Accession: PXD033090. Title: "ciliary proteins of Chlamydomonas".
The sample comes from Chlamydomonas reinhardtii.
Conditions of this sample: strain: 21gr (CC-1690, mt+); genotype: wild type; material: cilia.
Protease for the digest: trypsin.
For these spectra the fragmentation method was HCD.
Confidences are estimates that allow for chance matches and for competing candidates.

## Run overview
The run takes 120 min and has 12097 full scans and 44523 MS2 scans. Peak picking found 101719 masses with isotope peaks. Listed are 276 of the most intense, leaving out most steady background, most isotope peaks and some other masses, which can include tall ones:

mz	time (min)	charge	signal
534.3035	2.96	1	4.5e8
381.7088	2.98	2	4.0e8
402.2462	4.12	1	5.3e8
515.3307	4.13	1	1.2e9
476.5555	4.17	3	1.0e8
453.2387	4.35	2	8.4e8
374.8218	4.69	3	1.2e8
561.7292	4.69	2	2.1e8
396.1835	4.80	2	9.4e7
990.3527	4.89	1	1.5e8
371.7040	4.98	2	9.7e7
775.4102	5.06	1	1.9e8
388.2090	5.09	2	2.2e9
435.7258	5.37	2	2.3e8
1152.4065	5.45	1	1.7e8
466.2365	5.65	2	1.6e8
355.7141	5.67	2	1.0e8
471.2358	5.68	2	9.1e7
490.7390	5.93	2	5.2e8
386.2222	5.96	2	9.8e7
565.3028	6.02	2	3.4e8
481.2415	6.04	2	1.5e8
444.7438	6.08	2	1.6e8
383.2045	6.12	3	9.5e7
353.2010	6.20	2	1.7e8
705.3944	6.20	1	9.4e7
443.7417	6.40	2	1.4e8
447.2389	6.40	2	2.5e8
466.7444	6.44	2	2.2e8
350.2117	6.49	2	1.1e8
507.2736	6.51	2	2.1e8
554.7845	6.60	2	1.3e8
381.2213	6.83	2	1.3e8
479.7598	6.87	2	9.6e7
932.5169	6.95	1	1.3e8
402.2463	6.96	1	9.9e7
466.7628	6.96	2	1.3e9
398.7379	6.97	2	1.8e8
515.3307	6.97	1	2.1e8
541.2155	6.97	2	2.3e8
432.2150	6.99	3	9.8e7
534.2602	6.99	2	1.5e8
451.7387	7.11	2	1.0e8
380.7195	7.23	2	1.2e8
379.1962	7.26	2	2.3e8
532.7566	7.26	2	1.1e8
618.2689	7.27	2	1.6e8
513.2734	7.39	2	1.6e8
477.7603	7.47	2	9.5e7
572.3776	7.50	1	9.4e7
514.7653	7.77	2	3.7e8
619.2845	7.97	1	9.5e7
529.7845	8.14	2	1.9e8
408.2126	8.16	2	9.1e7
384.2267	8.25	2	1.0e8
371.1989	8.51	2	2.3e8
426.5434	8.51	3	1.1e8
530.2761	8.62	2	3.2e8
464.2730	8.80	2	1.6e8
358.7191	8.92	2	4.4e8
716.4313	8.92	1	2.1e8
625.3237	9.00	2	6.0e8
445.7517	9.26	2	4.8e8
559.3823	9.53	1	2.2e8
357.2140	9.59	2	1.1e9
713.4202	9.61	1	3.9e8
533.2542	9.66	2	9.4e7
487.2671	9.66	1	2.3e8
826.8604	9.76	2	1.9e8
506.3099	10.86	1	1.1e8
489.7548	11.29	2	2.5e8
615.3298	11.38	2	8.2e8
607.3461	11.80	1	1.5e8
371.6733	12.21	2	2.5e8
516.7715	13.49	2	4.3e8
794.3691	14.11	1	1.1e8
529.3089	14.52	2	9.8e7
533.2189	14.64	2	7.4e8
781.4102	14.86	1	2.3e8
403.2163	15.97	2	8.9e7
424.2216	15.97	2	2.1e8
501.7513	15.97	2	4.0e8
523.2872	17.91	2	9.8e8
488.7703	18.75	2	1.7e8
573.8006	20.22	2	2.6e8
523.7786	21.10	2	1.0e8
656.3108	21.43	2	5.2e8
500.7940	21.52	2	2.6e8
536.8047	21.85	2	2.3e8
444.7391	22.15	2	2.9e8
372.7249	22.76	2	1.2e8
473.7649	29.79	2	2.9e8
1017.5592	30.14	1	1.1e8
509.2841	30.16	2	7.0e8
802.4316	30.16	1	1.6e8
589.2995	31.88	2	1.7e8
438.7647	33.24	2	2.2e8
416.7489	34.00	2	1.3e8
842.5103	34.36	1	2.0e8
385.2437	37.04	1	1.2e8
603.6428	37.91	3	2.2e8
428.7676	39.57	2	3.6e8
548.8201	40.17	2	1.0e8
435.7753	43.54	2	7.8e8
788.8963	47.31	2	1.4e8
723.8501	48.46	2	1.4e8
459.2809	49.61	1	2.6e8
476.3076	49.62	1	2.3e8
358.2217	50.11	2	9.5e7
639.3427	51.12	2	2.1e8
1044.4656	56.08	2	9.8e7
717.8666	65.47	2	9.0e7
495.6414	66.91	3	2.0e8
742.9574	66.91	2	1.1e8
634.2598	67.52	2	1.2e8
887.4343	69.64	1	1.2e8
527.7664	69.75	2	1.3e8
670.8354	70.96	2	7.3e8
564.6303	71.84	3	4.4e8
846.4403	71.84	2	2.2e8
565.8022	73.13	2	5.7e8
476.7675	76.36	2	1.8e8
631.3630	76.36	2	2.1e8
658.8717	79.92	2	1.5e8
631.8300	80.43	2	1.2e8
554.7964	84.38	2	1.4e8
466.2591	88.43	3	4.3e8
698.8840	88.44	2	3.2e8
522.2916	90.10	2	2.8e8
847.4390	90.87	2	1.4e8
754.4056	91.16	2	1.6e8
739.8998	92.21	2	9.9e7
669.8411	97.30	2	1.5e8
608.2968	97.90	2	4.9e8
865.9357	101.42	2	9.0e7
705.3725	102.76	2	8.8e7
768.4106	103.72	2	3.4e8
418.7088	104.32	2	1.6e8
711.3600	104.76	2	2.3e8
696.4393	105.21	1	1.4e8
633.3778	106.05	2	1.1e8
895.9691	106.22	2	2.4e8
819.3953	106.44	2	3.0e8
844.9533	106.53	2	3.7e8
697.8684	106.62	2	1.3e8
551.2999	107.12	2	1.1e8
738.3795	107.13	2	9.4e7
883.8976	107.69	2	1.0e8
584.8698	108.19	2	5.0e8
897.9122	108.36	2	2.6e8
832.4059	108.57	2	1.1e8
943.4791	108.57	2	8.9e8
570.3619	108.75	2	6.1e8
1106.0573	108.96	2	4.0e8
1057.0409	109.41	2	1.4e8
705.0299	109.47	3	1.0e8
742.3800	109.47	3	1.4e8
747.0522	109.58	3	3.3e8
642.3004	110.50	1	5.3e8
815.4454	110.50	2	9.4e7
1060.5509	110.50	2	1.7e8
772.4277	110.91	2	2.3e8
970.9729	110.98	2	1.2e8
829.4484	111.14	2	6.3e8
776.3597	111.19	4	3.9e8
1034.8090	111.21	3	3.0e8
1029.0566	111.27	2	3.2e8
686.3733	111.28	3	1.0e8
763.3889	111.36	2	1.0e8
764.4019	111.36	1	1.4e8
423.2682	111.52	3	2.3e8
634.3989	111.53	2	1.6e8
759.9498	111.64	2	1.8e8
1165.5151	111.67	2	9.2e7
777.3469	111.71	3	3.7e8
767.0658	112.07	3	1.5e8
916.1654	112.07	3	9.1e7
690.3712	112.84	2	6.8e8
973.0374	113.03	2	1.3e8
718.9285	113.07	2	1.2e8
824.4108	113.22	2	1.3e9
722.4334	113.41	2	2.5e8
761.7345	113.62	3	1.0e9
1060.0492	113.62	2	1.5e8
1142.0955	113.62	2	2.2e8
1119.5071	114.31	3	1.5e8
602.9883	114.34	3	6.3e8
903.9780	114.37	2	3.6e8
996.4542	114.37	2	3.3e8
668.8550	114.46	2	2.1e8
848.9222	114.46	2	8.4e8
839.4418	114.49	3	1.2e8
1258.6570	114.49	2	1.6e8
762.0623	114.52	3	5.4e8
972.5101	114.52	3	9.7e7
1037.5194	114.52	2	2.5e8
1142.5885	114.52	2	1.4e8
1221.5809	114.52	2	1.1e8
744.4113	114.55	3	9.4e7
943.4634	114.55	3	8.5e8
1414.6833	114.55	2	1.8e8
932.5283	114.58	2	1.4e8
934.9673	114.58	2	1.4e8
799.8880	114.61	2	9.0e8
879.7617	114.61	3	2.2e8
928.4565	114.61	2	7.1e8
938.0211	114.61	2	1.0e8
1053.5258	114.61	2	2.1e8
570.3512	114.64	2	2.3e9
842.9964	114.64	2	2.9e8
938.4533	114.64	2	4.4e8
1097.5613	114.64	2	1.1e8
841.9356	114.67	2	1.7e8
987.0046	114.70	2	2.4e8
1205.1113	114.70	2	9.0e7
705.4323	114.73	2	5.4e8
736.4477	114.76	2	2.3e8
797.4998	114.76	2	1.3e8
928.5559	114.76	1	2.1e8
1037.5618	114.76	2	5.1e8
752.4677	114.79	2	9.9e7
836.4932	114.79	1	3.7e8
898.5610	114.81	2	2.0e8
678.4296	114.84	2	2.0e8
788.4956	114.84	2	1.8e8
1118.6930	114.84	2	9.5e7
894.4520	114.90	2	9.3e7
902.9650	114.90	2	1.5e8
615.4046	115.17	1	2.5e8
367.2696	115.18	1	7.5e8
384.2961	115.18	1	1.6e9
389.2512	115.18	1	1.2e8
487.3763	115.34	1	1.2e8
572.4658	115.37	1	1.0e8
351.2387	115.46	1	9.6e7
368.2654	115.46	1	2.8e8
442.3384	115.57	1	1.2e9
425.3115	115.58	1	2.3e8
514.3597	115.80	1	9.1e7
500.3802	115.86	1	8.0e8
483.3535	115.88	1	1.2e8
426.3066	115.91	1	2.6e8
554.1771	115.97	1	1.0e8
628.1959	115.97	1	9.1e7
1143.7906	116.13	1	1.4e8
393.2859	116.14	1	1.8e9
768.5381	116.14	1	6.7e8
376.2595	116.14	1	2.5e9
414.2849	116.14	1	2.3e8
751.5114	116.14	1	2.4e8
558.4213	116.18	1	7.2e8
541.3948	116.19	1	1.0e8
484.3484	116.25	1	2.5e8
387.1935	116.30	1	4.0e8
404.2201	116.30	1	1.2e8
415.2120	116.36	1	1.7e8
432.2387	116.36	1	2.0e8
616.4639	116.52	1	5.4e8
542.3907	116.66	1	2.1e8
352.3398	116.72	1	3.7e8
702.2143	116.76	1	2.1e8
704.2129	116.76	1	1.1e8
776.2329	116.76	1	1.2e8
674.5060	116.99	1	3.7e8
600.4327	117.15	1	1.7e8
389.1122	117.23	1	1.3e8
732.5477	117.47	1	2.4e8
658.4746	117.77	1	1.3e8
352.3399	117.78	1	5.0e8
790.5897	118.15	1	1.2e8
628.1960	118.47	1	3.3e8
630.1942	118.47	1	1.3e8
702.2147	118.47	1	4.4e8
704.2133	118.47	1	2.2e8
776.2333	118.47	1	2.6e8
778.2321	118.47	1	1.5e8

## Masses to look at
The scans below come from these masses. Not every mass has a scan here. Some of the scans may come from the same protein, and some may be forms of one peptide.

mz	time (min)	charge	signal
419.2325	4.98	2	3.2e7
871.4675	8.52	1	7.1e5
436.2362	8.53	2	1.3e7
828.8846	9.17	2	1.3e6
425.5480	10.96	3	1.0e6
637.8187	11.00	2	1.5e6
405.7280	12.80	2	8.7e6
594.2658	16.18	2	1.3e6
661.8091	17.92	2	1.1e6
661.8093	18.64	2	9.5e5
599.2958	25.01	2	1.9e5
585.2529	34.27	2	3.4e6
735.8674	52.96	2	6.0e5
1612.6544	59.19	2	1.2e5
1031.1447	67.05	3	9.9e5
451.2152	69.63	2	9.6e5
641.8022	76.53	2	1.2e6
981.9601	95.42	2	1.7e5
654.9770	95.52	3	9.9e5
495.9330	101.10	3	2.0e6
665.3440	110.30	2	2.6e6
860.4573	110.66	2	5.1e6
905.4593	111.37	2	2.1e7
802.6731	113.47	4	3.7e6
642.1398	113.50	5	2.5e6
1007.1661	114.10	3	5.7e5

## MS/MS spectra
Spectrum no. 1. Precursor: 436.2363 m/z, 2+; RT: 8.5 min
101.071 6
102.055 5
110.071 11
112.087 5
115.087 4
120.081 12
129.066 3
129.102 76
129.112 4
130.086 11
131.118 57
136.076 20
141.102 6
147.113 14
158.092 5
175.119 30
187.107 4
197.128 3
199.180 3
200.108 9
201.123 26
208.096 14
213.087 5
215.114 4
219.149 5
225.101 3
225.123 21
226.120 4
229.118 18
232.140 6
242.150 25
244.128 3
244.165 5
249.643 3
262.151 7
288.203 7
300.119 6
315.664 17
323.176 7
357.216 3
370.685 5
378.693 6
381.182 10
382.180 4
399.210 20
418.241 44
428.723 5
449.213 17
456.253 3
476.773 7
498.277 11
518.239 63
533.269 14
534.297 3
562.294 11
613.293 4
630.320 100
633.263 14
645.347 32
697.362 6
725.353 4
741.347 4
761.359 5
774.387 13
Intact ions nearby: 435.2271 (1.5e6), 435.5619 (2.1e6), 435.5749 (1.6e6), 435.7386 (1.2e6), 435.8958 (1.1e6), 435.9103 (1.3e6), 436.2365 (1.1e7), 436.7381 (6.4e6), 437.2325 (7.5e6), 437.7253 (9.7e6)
Assigned peaks:
175.119: y1
232.140: y2
418.241: y4
533.269: y5
630.320: y6
315.664: y6²⁺
242.150: b2
158.092: y1-NH3
215.114: y2-NH3
613.293: y6-NH3
741.347: y7-NH3
370.685: y7-H2O²⁺
225.123: b2-NH3
226.120: internal-SVG-H2O
244.128: internal-SVG
300.119: internal-PDS
101.071: imm. Q
112.087: imm. R-NH3
129.112: imm. R
Top candidate: LQPDSVGR
P(correct): 99%
From: Uncharacterized protein (CHLRE_12g517050v5, A8J6A9)
Likely co-fragmented peptide: VEFVHSR, charge 2, m/z 437.23; its peaks: b2 229.118, y2 262.151, y3 399.210, y4 498.277, y5 645.347, y6 774.387

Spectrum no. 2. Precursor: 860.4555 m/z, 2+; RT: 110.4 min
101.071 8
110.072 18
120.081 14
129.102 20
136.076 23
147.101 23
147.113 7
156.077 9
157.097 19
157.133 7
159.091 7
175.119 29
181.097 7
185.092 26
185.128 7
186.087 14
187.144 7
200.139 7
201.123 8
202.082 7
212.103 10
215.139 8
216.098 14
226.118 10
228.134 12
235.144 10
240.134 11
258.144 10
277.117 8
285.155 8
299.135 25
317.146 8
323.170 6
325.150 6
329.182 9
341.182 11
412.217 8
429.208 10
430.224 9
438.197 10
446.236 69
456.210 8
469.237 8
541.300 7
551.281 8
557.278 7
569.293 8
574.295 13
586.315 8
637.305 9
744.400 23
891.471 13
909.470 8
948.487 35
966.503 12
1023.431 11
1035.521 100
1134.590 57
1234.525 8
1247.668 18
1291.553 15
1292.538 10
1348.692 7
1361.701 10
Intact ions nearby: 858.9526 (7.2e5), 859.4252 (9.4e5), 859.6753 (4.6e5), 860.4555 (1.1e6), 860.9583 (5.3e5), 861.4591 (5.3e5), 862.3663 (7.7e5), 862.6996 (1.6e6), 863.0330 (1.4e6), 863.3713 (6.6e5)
Assigned peaks:
175.119: y1
446.236: y4
574.295: y5
744.400: y7
891.471: y8
948.487: y9
1035.521: y10
1134.590: y11
1247.668: y12
1361.701: y13
157.097: b2
258.144: b3
586.315: b6
429.208: y4-NH3
240.134: b3-H2O
341.182: b4-H2O
456.210: b5-NH3
569.293: b6-NH3
129.102: a2
185.092: internal-PS
200.139: internal-NL-CO
201.123: internal-VT
216.098: internal-TN
226.118: internal-QP
228.134: internal-NL
299.135: internal-TTN-H2O
317.146: internal-TTN
329.182: internal-TNL
101.071: imm. Q
120.081: imm. F
Top candidate: GVTTNLVSGFGLQPSSR
P(correct): 99%
From: Uncharacterized protein (CHLRE_12g517050v5, A8J6A9)

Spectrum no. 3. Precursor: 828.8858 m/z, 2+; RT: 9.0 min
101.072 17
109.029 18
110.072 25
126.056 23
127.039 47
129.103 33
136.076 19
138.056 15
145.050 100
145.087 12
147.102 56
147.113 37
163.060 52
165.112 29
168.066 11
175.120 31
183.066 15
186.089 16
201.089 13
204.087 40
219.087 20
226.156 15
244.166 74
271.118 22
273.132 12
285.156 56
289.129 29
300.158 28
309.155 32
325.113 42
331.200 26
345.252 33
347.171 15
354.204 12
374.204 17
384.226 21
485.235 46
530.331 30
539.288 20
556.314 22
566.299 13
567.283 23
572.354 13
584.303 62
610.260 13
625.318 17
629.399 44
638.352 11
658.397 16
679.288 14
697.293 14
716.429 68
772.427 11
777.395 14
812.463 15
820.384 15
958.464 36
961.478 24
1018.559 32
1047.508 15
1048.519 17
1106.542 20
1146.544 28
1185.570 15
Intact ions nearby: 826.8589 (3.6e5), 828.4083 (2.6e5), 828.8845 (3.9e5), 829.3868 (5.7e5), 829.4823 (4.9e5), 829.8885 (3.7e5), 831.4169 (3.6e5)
Assigned peaks:
147.113: y1
244.166: y2
331.200: y3
1047.508: y10
610.260: b6
697.293: b7
129.103: y1-H2O
226.156: y2-H2O
679.288: b7-H2O
101.072: imm. Q
110.072: imm. H
136.076: imm. Y
1048.519: y10 M+1
Top candidate: ESQGAHSPSPNAYSPK
P(correct): 75%
From: Uncharacterized protein (CHLRE_12g517050v5, A8J6A9), if the peptide is right

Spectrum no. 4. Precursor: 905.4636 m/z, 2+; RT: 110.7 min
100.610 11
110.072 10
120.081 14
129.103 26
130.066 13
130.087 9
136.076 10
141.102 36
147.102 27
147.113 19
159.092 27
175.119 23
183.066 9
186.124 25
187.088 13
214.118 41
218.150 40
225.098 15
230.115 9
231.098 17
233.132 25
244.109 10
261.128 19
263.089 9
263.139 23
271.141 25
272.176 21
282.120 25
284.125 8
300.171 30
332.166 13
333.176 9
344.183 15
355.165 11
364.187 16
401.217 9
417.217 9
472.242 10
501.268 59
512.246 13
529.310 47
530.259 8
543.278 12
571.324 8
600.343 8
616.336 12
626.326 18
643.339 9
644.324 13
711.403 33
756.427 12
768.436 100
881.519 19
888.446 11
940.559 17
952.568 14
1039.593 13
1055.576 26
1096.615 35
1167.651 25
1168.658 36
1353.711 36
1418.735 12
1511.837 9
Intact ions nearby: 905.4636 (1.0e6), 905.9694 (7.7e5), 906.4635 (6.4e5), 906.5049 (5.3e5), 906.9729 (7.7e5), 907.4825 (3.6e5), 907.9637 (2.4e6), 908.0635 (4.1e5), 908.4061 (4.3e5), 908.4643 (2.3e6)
Assigned peaks:
175.119: y1
529.310: y5
600.343: y6
768.436: y8
881.519: y9
952.568: y10
1039.593: y11
1096.615: y12
1167.651: y13
1353.711: y15
214.118: b2
271.141: b3
186.124: a2
159.092: imm. W
1168.658: y13 M+1
Top candidate: NVGWGEAGSALPAAPGLSR
P(correct): 99%
From: Uncharacterized protein (CHLRE_06g270800v5, A0A2K3DNB3)

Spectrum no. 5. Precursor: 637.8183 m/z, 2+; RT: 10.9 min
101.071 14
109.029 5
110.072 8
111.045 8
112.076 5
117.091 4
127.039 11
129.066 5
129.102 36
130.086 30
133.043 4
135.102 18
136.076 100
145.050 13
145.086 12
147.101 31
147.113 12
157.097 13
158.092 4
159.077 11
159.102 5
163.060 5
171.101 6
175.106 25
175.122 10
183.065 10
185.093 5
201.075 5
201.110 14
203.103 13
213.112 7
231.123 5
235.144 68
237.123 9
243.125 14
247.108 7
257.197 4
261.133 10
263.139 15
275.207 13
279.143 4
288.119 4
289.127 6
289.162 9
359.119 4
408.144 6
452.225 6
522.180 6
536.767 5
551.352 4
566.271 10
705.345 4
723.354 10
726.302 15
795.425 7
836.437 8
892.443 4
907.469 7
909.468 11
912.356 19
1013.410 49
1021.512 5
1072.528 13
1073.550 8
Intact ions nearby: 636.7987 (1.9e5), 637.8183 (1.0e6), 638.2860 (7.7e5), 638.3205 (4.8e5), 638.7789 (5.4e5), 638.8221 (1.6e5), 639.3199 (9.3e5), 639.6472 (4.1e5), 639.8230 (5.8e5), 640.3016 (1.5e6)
Assigned peaks:
147.113: y1
275.207: y2
551.352: y4
795.425: y6
909.468: y7
1072.528: y8
536.767: y8²⁺
203.103: b2
129.102: y1-H2O
130.086: y1-NH3
257.197: y2-H2O
892.443: y7-NH3
185.093: b2-H2O
175.106: a2
359.119: internal-NDE
522.180: internal-YNDE
136.076: imm. Y
Top candidate: TTYNDEYIKK
P(correct): 99%
From: Uncharacterized protein (CHLRE_17g724400v5, A8J6L0)
Likely co-fragmented peptide: YVTGEC(cam)NYGGR, charge 2, m/z 638.27; its peaks: b2 263.139, y3 289.162, y4 452.225, y5 566.271, y6 726.302, y9 1013.410

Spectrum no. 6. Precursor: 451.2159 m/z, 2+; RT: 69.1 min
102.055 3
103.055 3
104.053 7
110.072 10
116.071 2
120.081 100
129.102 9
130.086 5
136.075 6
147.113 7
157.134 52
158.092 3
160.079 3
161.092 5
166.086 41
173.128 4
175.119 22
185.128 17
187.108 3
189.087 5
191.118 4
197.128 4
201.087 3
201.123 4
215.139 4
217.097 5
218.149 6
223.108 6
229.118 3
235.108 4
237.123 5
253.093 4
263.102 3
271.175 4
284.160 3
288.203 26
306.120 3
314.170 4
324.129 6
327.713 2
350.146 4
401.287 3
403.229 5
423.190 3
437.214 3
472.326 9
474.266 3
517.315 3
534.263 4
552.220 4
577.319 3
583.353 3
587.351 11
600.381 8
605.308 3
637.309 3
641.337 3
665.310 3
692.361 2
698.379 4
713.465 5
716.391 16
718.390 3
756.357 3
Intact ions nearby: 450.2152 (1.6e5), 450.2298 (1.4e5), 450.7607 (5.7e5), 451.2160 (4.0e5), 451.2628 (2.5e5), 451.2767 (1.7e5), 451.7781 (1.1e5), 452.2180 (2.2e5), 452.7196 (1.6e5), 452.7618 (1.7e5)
Assigned peaks: none
Top candidate: unassigned

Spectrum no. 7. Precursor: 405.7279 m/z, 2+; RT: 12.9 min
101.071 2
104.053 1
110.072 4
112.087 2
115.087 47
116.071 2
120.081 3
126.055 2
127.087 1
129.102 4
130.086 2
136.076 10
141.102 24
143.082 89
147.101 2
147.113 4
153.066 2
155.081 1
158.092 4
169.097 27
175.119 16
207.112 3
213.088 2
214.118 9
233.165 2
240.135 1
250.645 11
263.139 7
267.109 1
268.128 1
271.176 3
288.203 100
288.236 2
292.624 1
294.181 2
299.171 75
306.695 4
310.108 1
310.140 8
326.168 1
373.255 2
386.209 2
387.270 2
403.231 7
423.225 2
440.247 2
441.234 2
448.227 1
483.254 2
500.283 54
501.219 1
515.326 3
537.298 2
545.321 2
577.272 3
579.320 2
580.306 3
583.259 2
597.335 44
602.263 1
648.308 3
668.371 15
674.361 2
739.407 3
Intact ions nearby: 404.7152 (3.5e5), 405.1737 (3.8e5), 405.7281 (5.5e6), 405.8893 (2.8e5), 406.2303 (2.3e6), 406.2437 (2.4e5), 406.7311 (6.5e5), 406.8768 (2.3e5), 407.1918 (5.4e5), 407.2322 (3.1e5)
Assigned peaks:
175.119: y1
288.203: y2
403.231: y3
500.283: y4
250.645: y4²⁺
597.335: y5
299.171: y5²⁺
668.371: y6
739.407: y7
143.082: b2
214.118: b3
158.092: y1-NH3
271.176: y2-NH3
483.254: y4-NH3
579.320: y5-H2O
580.306: y5-NH3
115.087: a2
141.102: internal-AP-CO
169.097: internal-AP
213.088: internal-PD
240.135: internal-AAP
310.140: internal-PPD
326.168: internal-PDL
423.225: internal-PPDL
112.087: imm. R-NH3
Top candidate: AAAPPDLR
P(correct): 99%
From: Uncharacterized protein (CHLRE_17g724400v5, A8J6L0)

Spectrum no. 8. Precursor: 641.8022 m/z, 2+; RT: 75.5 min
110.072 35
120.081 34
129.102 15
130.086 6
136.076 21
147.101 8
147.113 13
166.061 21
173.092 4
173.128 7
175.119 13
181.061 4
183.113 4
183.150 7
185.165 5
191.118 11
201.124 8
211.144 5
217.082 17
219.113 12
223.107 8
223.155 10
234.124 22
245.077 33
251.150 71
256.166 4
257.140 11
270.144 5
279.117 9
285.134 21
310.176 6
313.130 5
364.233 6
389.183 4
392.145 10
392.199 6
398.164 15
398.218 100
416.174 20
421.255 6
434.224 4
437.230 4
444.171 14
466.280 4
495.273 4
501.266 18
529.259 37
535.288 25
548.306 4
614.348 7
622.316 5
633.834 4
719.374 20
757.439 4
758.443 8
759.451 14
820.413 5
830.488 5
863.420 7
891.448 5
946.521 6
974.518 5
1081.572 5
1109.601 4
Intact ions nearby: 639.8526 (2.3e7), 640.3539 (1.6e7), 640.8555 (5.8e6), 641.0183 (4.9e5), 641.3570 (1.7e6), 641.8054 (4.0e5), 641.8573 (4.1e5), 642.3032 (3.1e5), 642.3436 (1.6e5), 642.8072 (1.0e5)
Assigned peaks:
147.113: y1
535.288: y5
622.316: y6
719.374: y7
820.413: y8
891.448: y9
245.077: b2
392.145: b3
129.102: y1-H2O
130.086: y1-NH3
437.230: y9-H2O²⁺
217.082: a2
270.144: internal-ATP
389.183: internal-PGSF
120.081: imm. F
Top candidate: DEFATPSPGSFK
P(correct): 99%
From: Uncharacterized protein (CHLRE_12g517050v5, A8J6A9)

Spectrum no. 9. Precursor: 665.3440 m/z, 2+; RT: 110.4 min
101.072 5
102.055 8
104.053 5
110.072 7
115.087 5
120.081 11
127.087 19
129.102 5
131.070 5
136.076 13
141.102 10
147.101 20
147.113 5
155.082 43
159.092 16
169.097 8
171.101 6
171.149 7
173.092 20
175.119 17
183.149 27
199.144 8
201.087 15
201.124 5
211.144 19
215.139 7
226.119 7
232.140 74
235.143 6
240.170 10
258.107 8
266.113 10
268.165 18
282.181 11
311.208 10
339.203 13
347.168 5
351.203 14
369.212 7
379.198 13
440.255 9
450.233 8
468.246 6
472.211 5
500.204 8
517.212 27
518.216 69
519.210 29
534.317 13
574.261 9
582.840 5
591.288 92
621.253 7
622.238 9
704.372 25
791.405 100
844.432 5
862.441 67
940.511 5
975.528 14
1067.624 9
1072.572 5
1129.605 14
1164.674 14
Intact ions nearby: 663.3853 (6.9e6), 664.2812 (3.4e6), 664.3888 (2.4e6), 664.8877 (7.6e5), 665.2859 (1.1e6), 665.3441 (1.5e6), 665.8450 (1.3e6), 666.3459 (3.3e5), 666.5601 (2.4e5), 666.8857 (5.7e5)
Assigned peaks:
175.119: y1
232.140: y2
347.168: y3
591.288: y5
704.372: y6
791.405: y7
862.441: y8
975.528: y9
1072.572: y10
1129.605: y11
201.087: b2
258.107: b3
468.246: b5
574.261: y5-NH3
844.432: y8-H2O
450.233: b5-H2O
173.092: a2
127.087: internal-GP-CO
155.082: internal-GP
183.149: internal-PL-CO
201.124: internal-SL
211.144: internal-PL
268.165: internal-GPL
282.181: internal-PLA
339.203: internal-GPLA
369.212: internal-PLAS
102.055: imm. E
120.081: imm. F
Top candidate: AEGPLASLPFDGR
P(correct): 99%
From: Uncharacterized protein (CHLRE_17g724400v5, A8J6L0)

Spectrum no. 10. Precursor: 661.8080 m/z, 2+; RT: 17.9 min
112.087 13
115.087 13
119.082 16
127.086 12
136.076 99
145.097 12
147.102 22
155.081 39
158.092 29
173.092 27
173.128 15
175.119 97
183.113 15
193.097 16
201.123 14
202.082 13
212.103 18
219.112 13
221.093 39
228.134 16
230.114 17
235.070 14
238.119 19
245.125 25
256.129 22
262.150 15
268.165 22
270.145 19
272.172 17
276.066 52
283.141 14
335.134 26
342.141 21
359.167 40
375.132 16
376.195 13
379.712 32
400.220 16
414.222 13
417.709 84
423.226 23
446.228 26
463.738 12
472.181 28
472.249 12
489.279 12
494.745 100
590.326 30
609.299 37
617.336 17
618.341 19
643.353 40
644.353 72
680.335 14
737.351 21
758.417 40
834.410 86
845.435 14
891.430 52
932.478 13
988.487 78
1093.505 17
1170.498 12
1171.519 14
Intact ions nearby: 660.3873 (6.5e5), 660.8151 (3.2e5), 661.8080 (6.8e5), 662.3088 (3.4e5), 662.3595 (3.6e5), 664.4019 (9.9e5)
Assigned peaks:
175.119: y1
272.172: y2
609.299: y5
680.335: y6
737.351: y7
834.410: y8
417.709: y8²⁺
891.430: y9
988.487: y10
494.745: y10²⁺
221.093: b2
335.134: b3
158.092: y1-NH3
472.181: b5-NH3
193.097: a2
127.086: internal-PG-CO
155.081: internal-PG
212.103: internal-NP
283.141: internal-GPGA
112.087: imm. R-NH3
136.076: imm. Y
Top candidate: YGNPGPGAYSSPR
P(correct): 90%
From: Uncharacterized protein (CHLRE_12g517050v5, A8J6A9)

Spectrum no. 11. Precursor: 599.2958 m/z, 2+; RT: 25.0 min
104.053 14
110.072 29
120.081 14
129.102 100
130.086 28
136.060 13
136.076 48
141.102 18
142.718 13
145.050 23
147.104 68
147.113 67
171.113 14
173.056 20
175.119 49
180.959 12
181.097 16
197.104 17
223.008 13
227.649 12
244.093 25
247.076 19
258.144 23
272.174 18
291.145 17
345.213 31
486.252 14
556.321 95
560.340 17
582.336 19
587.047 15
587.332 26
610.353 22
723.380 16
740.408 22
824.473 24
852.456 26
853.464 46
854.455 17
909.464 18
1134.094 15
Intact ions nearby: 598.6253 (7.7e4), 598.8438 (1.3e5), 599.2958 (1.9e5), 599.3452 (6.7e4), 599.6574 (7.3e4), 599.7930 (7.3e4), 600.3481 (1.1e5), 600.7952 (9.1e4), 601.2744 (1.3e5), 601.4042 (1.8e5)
Assigned peaks: none
Top candidate: none found

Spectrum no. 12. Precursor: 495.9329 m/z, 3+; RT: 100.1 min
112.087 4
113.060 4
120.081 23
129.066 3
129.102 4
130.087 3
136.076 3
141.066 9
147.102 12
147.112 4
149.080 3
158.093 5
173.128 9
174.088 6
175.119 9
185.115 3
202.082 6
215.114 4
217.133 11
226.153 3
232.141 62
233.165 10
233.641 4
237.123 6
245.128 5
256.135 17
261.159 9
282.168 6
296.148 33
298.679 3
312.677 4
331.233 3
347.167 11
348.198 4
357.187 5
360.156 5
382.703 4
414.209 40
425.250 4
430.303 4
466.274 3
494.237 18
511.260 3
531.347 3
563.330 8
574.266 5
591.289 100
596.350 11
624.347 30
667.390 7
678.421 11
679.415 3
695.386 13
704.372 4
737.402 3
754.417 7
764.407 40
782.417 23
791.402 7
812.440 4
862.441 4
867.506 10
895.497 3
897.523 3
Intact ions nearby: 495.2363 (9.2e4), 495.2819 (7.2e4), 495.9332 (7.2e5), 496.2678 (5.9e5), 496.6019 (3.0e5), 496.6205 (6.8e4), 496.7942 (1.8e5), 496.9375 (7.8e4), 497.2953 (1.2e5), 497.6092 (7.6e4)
Against scan 9, the neutral mass is about 156.10 Da heavier. Recurring here: that scan's y1, y2, y3, y5, y6, y7 and y8. Moved by the same mass: that scan's b2 to 357.187 (b3 here), b3 to 414.209 (b4 here), b5 to 624.347 (b6 here).
Assigned peaks:
175.119: y1
232.141: y2
347.167: y3
174.088: y3²⁺
494.237: y4
591.289: y5
296.148: y5²⁺
704.372: y6
791.402: y7
862.441: y8
357.187: b3
414.209: b4
511.260: b5
256.135: b5²⁺
624.347: b6
312.677: b6²⁺
695.386: b7
348.198: b7²⁺
782.417: b8
895.497: b9
158.093: y1-NH3
215.114: y2-NH3
574.266: y5-NH3
764.407: b8-H2O
382.703: b8-H2O²⁺
596.350: a6
667.390: a7
754.417: a8
867.506: a9
217.133: internal-PF-CO
245.128: internal-PF
360.156: internal-PFD
112.087: imm. R-NH3
120.081: imm. F
Top candidate: RAEGPLASLPFDGR
P(correct): 99%
From: Uncharacterized protein (CHLRE_17g724400v5, A8J6L0)

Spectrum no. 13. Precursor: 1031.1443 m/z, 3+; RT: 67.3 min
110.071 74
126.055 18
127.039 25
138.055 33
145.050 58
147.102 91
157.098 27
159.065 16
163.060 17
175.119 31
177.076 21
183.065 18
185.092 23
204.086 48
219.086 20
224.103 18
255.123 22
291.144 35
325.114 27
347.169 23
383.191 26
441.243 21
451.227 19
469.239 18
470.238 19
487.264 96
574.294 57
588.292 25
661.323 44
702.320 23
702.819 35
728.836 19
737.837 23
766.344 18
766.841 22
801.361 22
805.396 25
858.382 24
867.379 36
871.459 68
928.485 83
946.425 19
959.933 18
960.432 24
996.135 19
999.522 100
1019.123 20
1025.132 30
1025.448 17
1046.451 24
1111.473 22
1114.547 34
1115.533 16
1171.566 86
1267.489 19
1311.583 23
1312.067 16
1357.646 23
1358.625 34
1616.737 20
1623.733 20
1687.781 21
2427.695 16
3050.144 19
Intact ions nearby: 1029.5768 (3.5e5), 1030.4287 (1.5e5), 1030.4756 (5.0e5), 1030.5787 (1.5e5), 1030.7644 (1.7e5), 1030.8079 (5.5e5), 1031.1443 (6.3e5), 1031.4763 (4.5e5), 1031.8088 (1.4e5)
Assigned peaks: none
Top candidate: unassigned

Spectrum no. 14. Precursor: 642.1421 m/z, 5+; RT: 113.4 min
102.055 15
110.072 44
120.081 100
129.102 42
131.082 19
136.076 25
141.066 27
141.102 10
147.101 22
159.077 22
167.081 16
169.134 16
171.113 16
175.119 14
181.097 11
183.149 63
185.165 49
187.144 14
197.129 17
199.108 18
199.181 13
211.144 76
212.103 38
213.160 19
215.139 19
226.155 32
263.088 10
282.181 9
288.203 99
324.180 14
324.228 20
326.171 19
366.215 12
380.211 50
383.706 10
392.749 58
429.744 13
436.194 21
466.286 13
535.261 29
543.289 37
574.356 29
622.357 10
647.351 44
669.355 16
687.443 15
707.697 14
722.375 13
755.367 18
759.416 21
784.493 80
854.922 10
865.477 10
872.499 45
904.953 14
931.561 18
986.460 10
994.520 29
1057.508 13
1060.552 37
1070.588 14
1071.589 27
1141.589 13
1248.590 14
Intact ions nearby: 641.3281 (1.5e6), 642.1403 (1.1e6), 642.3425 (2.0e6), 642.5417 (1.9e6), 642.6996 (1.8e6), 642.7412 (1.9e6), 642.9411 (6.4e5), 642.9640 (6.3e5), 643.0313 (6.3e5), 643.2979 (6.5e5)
Assigned peaks:
175.119: y1
288.203: y2
647.351: y5
324.180: y5²⁺
872.499: y7
722.375: y12²⁺
904.953: y15²⁺
1060.552: y18²⁺
159.077: b2
141.066: b2-H2O
212.103: b3-H2O
131.082: a2
282.181: internal-APL
324.228: internal-PLL
436.194: internal-PSNH
535.261: internal-PSNHV
622.357: internal-PLLPSN
110.072: imm. H
120.081: imm. F
136.076: imm. Y
Top candidate: ASAPLLPSNHVPTITTYGHDYVPKPFDLR
P(correct): 90%
From: Uncharacterized protein (CHLRE_17g724400v5, A8J6L0)

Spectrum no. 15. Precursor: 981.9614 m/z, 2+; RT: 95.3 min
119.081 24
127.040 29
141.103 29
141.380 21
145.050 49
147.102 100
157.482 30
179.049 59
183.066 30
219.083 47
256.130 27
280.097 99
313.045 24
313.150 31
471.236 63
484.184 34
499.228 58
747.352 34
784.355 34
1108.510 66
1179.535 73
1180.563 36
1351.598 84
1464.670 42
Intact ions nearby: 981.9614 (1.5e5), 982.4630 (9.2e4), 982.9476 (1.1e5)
Assigned peaks:
747.352: y7
1108.510: y10
1179.535: y11
1351.598: y13
1464.670: y14
256.130: b3
313.150: b4
499.228: b5
784.355: b8
141.103: a2
471.236: a5
Top candidate: PASGWIGDAPTYSFHGGSR
P(correct): 90%
From: Uncharacterized protein (CHLRE_12g517050v5, A8J6A9)

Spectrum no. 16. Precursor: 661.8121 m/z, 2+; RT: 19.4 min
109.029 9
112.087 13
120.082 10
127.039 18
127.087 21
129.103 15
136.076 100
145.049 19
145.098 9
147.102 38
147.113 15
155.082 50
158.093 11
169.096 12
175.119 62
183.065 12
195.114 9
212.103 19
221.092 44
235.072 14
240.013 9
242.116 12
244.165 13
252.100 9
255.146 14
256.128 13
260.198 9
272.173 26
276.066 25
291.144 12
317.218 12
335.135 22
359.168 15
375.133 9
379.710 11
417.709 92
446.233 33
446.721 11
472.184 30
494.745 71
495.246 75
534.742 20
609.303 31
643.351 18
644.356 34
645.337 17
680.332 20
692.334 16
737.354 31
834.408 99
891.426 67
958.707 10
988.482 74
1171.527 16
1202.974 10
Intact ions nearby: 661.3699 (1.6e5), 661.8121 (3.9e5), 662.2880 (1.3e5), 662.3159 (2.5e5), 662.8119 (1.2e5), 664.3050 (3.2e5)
Same precursor as scan 10, but 2 min later. Recurring here: scan 10's y5, y6, y7, y8, y8²⁺, y9, y10 and y10²⁺.
Assigned peaks:
175.119: y1
272.173: y2
446.233: y4
609.303: y5
680.332: y6
737.354: y7
834.408: y8
417.709: y8²⁺
891.426: y9
988.482: y10
494.745: y10²⁺
221.092: b2
335.135: b3
158.093: y1-NH3
255.146: y2-NH3
472.184: b5-NH3
127.087: internal-PG-CO
155.082: internal-PG
212.103: internal-NP
112.087: imm. R-NH3
136.076: imm. Y
495.246: y10²⁺ M+1
Top candidate: YGNPGPGAYSSPR
P(correct): 99%
From: Uncharacterized protein (CHLRE_12g517050v5, A8J6A9)

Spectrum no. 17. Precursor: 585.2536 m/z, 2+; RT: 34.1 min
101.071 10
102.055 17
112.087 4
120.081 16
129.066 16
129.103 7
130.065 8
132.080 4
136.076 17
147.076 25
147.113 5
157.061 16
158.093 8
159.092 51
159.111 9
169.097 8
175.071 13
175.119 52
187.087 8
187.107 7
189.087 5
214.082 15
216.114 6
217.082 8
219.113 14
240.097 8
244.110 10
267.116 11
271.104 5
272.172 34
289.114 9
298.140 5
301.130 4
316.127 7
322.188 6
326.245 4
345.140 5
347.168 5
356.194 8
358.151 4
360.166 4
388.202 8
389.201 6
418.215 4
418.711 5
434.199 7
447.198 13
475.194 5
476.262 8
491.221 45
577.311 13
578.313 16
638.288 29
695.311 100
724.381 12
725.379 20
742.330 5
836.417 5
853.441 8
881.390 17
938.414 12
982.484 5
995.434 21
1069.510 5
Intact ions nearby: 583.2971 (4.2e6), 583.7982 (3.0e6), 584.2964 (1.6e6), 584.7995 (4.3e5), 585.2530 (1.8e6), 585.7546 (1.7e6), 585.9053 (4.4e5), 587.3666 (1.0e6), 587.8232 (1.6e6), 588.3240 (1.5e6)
Assigned peaks:
175.119: y1
347.168: y3
434.199: y4
491.221: y5
638.288: y6
695.311: y7
881.390: y8
938.414: y9
995.434: y10
175.071: b2
289.114: b4
475.194: b5
158.093: y1-NH3
157.061: b2-H2O
214.082: b3-H2O
271.104: b4-H2O
147.076: a2
447.198: a5
216.114: internal-GW-CO
244.110: internal-GW
301.130: internal-GGW
358.151: internal-GGWG
112.087: imm. R-NH3
120.081: imm. F
159.092: imm. W
Top candidate: SSGGWGFGSGDR
P(correct): 99%
From: Uncharacterized protein (CHLRE_12g517050v5, A8J6A9)

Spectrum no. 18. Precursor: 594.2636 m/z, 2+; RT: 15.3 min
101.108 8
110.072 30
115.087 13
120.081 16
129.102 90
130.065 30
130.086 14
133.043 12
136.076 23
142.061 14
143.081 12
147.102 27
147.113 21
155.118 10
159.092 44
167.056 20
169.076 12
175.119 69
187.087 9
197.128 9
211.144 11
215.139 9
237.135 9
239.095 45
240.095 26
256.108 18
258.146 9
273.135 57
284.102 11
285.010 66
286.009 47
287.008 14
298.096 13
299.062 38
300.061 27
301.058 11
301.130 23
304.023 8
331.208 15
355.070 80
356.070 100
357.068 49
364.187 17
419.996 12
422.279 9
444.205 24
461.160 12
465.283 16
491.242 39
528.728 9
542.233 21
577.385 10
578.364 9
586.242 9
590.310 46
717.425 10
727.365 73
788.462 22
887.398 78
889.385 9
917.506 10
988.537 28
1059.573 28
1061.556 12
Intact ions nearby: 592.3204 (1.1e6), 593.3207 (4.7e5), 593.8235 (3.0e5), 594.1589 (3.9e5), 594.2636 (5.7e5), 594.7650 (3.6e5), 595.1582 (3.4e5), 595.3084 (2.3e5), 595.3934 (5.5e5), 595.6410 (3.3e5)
Assigned peaks:
175.119: y1
331.208: y3
491.242: y4
590.310: y5
727.365: y6
364.187: y6²⁺
887.398: y7
444.205: y7²⁺
301.130: b2
461.160: b3
528.728: y8-NH3²⁺
284.102: b2-NH3
273.135: a2
110.072: imm. H
133.043: imm. C(cam)
159.092: imm. W
Top candidate: NWC(cam)HVC(cam)GVR
P(correct): 99%
From: Uncharacterized protein (CHLRE_17g724400v5, A8J6L0)
Likely co-fragmented peptide: KAAEAQLTLSR, charge 2, m/z 594.34; its peaks: y6 717.425, y7 788.462, y8 917.506, y9 988.537, y10 1059.573

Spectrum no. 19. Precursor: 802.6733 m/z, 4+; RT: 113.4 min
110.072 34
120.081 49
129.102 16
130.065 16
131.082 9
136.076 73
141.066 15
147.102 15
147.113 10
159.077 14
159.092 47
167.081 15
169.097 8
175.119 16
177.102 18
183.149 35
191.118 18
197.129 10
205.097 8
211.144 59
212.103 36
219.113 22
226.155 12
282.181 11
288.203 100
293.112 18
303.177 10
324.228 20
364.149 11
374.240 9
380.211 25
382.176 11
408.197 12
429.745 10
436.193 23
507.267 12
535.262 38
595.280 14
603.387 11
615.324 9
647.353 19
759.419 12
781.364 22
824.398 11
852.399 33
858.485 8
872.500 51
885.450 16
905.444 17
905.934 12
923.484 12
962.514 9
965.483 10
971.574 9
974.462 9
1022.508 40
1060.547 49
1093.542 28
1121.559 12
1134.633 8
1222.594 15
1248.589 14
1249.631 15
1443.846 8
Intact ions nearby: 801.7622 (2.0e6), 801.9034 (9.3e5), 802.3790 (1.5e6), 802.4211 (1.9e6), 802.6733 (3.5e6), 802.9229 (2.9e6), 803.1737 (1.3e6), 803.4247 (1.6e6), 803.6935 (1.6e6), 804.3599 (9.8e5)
Assigned peaks:
175.119: y1
288.203: y2
647.353: y5
872.500: y7
971.574: y8
1134.633: y9
1060.547: y18²⁺
885.450: y23³⁺
159.077: b2
141.066: b2-H2O
212.103: b3-H2O
131.082: a2
282.181: internal-APL
324.228: internal-PLL
436.193: internal-PSNH
535.262: internal-PSNHV
110.072: imm. H
120.081: imm. F
136.076: imm. Y
Top candidate: ASAPLLPSNHVPTITTYGHDYVPKPFDLR at M+1
P(correct): 85%
From: Uncharacterized protein (CHLRE_17g724400v5, A8J6L0)

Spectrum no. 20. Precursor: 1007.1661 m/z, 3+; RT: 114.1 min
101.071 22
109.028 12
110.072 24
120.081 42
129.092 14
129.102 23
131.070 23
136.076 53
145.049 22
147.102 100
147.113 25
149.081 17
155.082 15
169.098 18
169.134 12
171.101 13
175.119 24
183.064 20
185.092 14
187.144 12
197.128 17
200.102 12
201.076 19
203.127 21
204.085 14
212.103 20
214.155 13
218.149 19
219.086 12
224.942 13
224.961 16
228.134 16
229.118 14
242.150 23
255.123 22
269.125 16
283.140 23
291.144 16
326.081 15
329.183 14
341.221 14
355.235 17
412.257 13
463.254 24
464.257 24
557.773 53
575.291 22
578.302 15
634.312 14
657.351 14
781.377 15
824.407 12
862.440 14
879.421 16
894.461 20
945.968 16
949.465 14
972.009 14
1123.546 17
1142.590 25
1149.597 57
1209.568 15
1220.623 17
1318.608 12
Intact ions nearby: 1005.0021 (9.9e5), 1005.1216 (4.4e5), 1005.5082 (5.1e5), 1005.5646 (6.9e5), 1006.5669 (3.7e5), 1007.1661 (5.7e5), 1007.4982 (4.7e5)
Assigned peaks:
147.113: y1
634.312: y6
781.377: y7
894.461: y8
1149.597: y11
575.291: y11²⁺
1220.623: b13
129.102: y1-H2O
269.125: internal-PGN
283.140: internal-PGAG
101.071: imm. Q
120.081: imm. F
136.076: imm. Y
Top candidate: GLPGNTPSALQSPGAGTYEAPSALFNQASSK at M+1
P(correct): 50%
Other candidates: GLPGN(deam)TPSALQSPGAGTYEAPSALFNQASSK [5%]
A deamidated peptide is hard to tell from a heavier isotope of the unmodified one.
From: Uncharacterized protein (CHLRE_12g517050v5, A8J6A9), if the peptide is right

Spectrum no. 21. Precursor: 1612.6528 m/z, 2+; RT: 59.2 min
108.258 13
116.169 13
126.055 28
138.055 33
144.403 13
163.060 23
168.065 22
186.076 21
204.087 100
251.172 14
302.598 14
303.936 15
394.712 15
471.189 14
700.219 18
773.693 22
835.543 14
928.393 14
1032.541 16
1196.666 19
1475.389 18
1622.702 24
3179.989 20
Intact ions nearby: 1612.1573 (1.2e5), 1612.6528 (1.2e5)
Assigned peaks: none
Top candidate: none found

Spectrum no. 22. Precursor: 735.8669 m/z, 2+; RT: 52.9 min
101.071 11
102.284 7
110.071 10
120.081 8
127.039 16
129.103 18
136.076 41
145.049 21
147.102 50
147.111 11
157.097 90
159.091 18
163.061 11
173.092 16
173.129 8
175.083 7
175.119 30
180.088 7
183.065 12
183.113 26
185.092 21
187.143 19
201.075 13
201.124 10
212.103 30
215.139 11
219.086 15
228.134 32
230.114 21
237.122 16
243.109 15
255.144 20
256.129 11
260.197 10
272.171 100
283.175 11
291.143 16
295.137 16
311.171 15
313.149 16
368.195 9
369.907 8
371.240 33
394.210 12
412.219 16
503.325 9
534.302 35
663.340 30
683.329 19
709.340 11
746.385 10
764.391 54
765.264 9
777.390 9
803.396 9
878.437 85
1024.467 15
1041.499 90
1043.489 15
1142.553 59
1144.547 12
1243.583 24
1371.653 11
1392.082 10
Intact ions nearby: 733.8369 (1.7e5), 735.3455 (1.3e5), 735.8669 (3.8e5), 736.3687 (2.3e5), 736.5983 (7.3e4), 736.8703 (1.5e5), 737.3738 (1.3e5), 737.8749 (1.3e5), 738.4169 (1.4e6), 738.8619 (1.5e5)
Assigned peaks:
175.119: y1
272.171: y2
371.240: y3
534.302: y4
663.340: y5
764.391: y6
878.437: y7
1041.499: y8
1142.553: y9
1243.583: y10
1371.653: y12
157.097: b2
228.134: b3
255.144: y2-NH3
746.385: y6-H2O
1024.467: y8-NH3
311.171: b4-H2O
412.219: b5-H2O
129.103: a2
173.092: internal-AT
212.103: internal-GAT-H2O
230.114: internal-GAT
136.076: imm. Y
Top candidate: VGATTYNTEYVPR
P(correct): 99%
From: Uncharacterized protein (CHLRE_17g724400v5, A8J6L0)

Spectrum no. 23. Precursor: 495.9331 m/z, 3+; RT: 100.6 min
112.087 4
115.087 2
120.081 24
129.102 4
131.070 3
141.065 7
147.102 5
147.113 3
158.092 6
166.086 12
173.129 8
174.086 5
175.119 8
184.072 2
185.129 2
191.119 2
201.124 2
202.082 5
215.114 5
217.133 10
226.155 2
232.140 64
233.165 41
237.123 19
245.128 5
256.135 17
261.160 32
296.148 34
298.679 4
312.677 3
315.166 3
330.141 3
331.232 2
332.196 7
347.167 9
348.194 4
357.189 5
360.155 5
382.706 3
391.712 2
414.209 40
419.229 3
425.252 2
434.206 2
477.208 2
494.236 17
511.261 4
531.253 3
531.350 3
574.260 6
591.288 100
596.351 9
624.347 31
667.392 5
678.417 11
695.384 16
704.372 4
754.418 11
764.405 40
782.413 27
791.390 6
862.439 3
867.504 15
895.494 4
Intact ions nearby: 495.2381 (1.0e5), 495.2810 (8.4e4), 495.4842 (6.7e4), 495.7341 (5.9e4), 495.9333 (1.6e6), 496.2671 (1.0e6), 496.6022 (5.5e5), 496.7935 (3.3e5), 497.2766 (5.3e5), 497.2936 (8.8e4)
The same precursor as scan 12. Recurring here: scan 12's y2, y3, y3²⁺, y4, y5, y5²⁺, y6 and y8.
Assigned peaks:
175.119: y1
232.140: y2
347.167: y3
174.086: y3²⁺
494.236: y4
591.288: y5
296.148: y5²⁺
704.372: y6
862.439: y8
357.189: b3
414.209: b4
511.261: b5
256.135: b5²⁺
624.347: b6
312.677: b6²⁺
695.384: b7
348.194: b7²⁺
782.413: b8
391.712: b8²⁺
895.494: b9
158.092: y1-NH3
215.114: y2-NH3
330.141: y3-NH3
477.208: y4-NH3
574.260: y5-NH3
764.405: b8-H2O
382.706: b8-H2O²⁺
596.351: a6
667.392: a7
754.418: a8
867.504: a9
173.129: internal-SL-CO
185.129: internal-LA
201.124: internal-SL
217.133: internal-PF-CO
245.128: internal-PF
360.155: internal-PFD
112.087: imm. R-NH3
120.081: imm. F
Top candidate: RAEGPLASLPFDGR
P(correct): 99%
From: Uncharacterized protein (CHLRE_17g724400v5, A8J6L0)

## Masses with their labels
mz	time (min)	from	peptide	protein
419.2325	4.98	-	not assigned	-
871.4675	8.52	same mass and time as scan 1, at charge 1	LQPDSVGR	Uncharacterized protein (A8J6A9)
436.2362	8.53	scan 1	LQPDSVGR	Uncharacterized protein (A8J6A9)
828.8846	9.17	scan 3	ESQGAHSPSPNAYSPK (uncertain)	Uncharacterized protein (A8J6A9), if the peptide is right
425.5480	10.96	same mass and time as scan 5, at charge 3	TTYNDEYIKK	Uncharacterized protein (A8J6L0)
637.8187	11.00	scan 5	TTYNDEYIKK	Uncharacterized protein (A8J6L0)
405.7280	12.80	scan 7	AAAPPDLR	Uncharacterized protein (A8J6L0)
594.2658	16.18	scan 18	NWC(cam)HVC(cam)GVR	Uncharacterized protein (A8J6L0)
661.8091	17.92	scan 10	YGNPGPGAYSSPR	Uncharacterized protein (A8J6A9)
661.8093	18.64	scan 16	YGNPGPGAYSSPR	Uncharacterized protein (A8J6A9)
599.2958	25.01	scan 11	not assigned	-
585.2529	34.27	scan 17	SSGGWGFGSGDR	Uncharacterized protein (A8J6A9)
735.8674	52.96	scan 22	VGATTYNTEYVPR	Uncharacterized protein (A8J6L0)
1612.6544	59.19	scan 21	not assigned	-
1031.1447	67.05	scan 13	not assigned	-
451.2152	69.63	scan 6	not assigned	-
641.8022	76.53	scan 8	DEFATPSPGSFK	Uncharacterized protein (A8J6A9)
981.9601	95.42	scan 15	PASGWIGDAPTYSFHGGSR	Uncharacterized protein (A8J6A9)
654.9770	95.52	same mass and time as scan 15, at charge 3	PASGWIGDAPTYSFHGGSR	Uncharacterized protein (A8J6A9)
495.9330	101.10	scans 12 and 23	RAEGPLASLPFDGR	Uncharacterized protein (A8J6L0)
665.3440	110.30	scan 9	AEGPLASLPFDGR	Uncharacterized protein (A8J6L0)
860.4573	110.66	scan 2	GVTTNLVSGFGLQPSSR	Uncharacterized protein (A8J6A9)
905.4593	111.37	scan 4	NVGWGEAGSALPAAPGLSR	Uncharacterized protein (A0A2K3DNB3)
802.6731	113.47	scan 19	ASAPLLPSNHVPTITTYGHDYVPKPFDLR at M+1	Uncharacterized protein (A8J6L0)
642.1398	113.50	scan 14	ASAPLLPSNHVPTITTYGHDYVPKPFDLR	Uncharacterized protein (A8J6L0)
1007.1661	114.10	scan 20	GLPGNTPSALQSPGAGTYEAPSALFNQASSK at M+1 (uncertain)	Uncharacterized protein (A8J6A9), if the peptide is right

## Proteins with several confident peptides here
- Scans 1, 2, 8, 10, 15, 16 and 17: 6 peptides of Uncharacterized protein (CHLRE_12g517050v5, A8J6A9). These scans cover residues 53-69, 110-130, 155-185 and 275-286 of its 310 residues. Scans 3 and 20 may belong here too.
- Scans 5, 7, 9, 12, 14, 18, 19, 22 and 23: 7 peptides of Uncharacterized protein (CHLRE_17g724400v5, A8J6L0). These scans cover residues 38-46, 113-136, 156-168 and 200-236 of its 286 residues.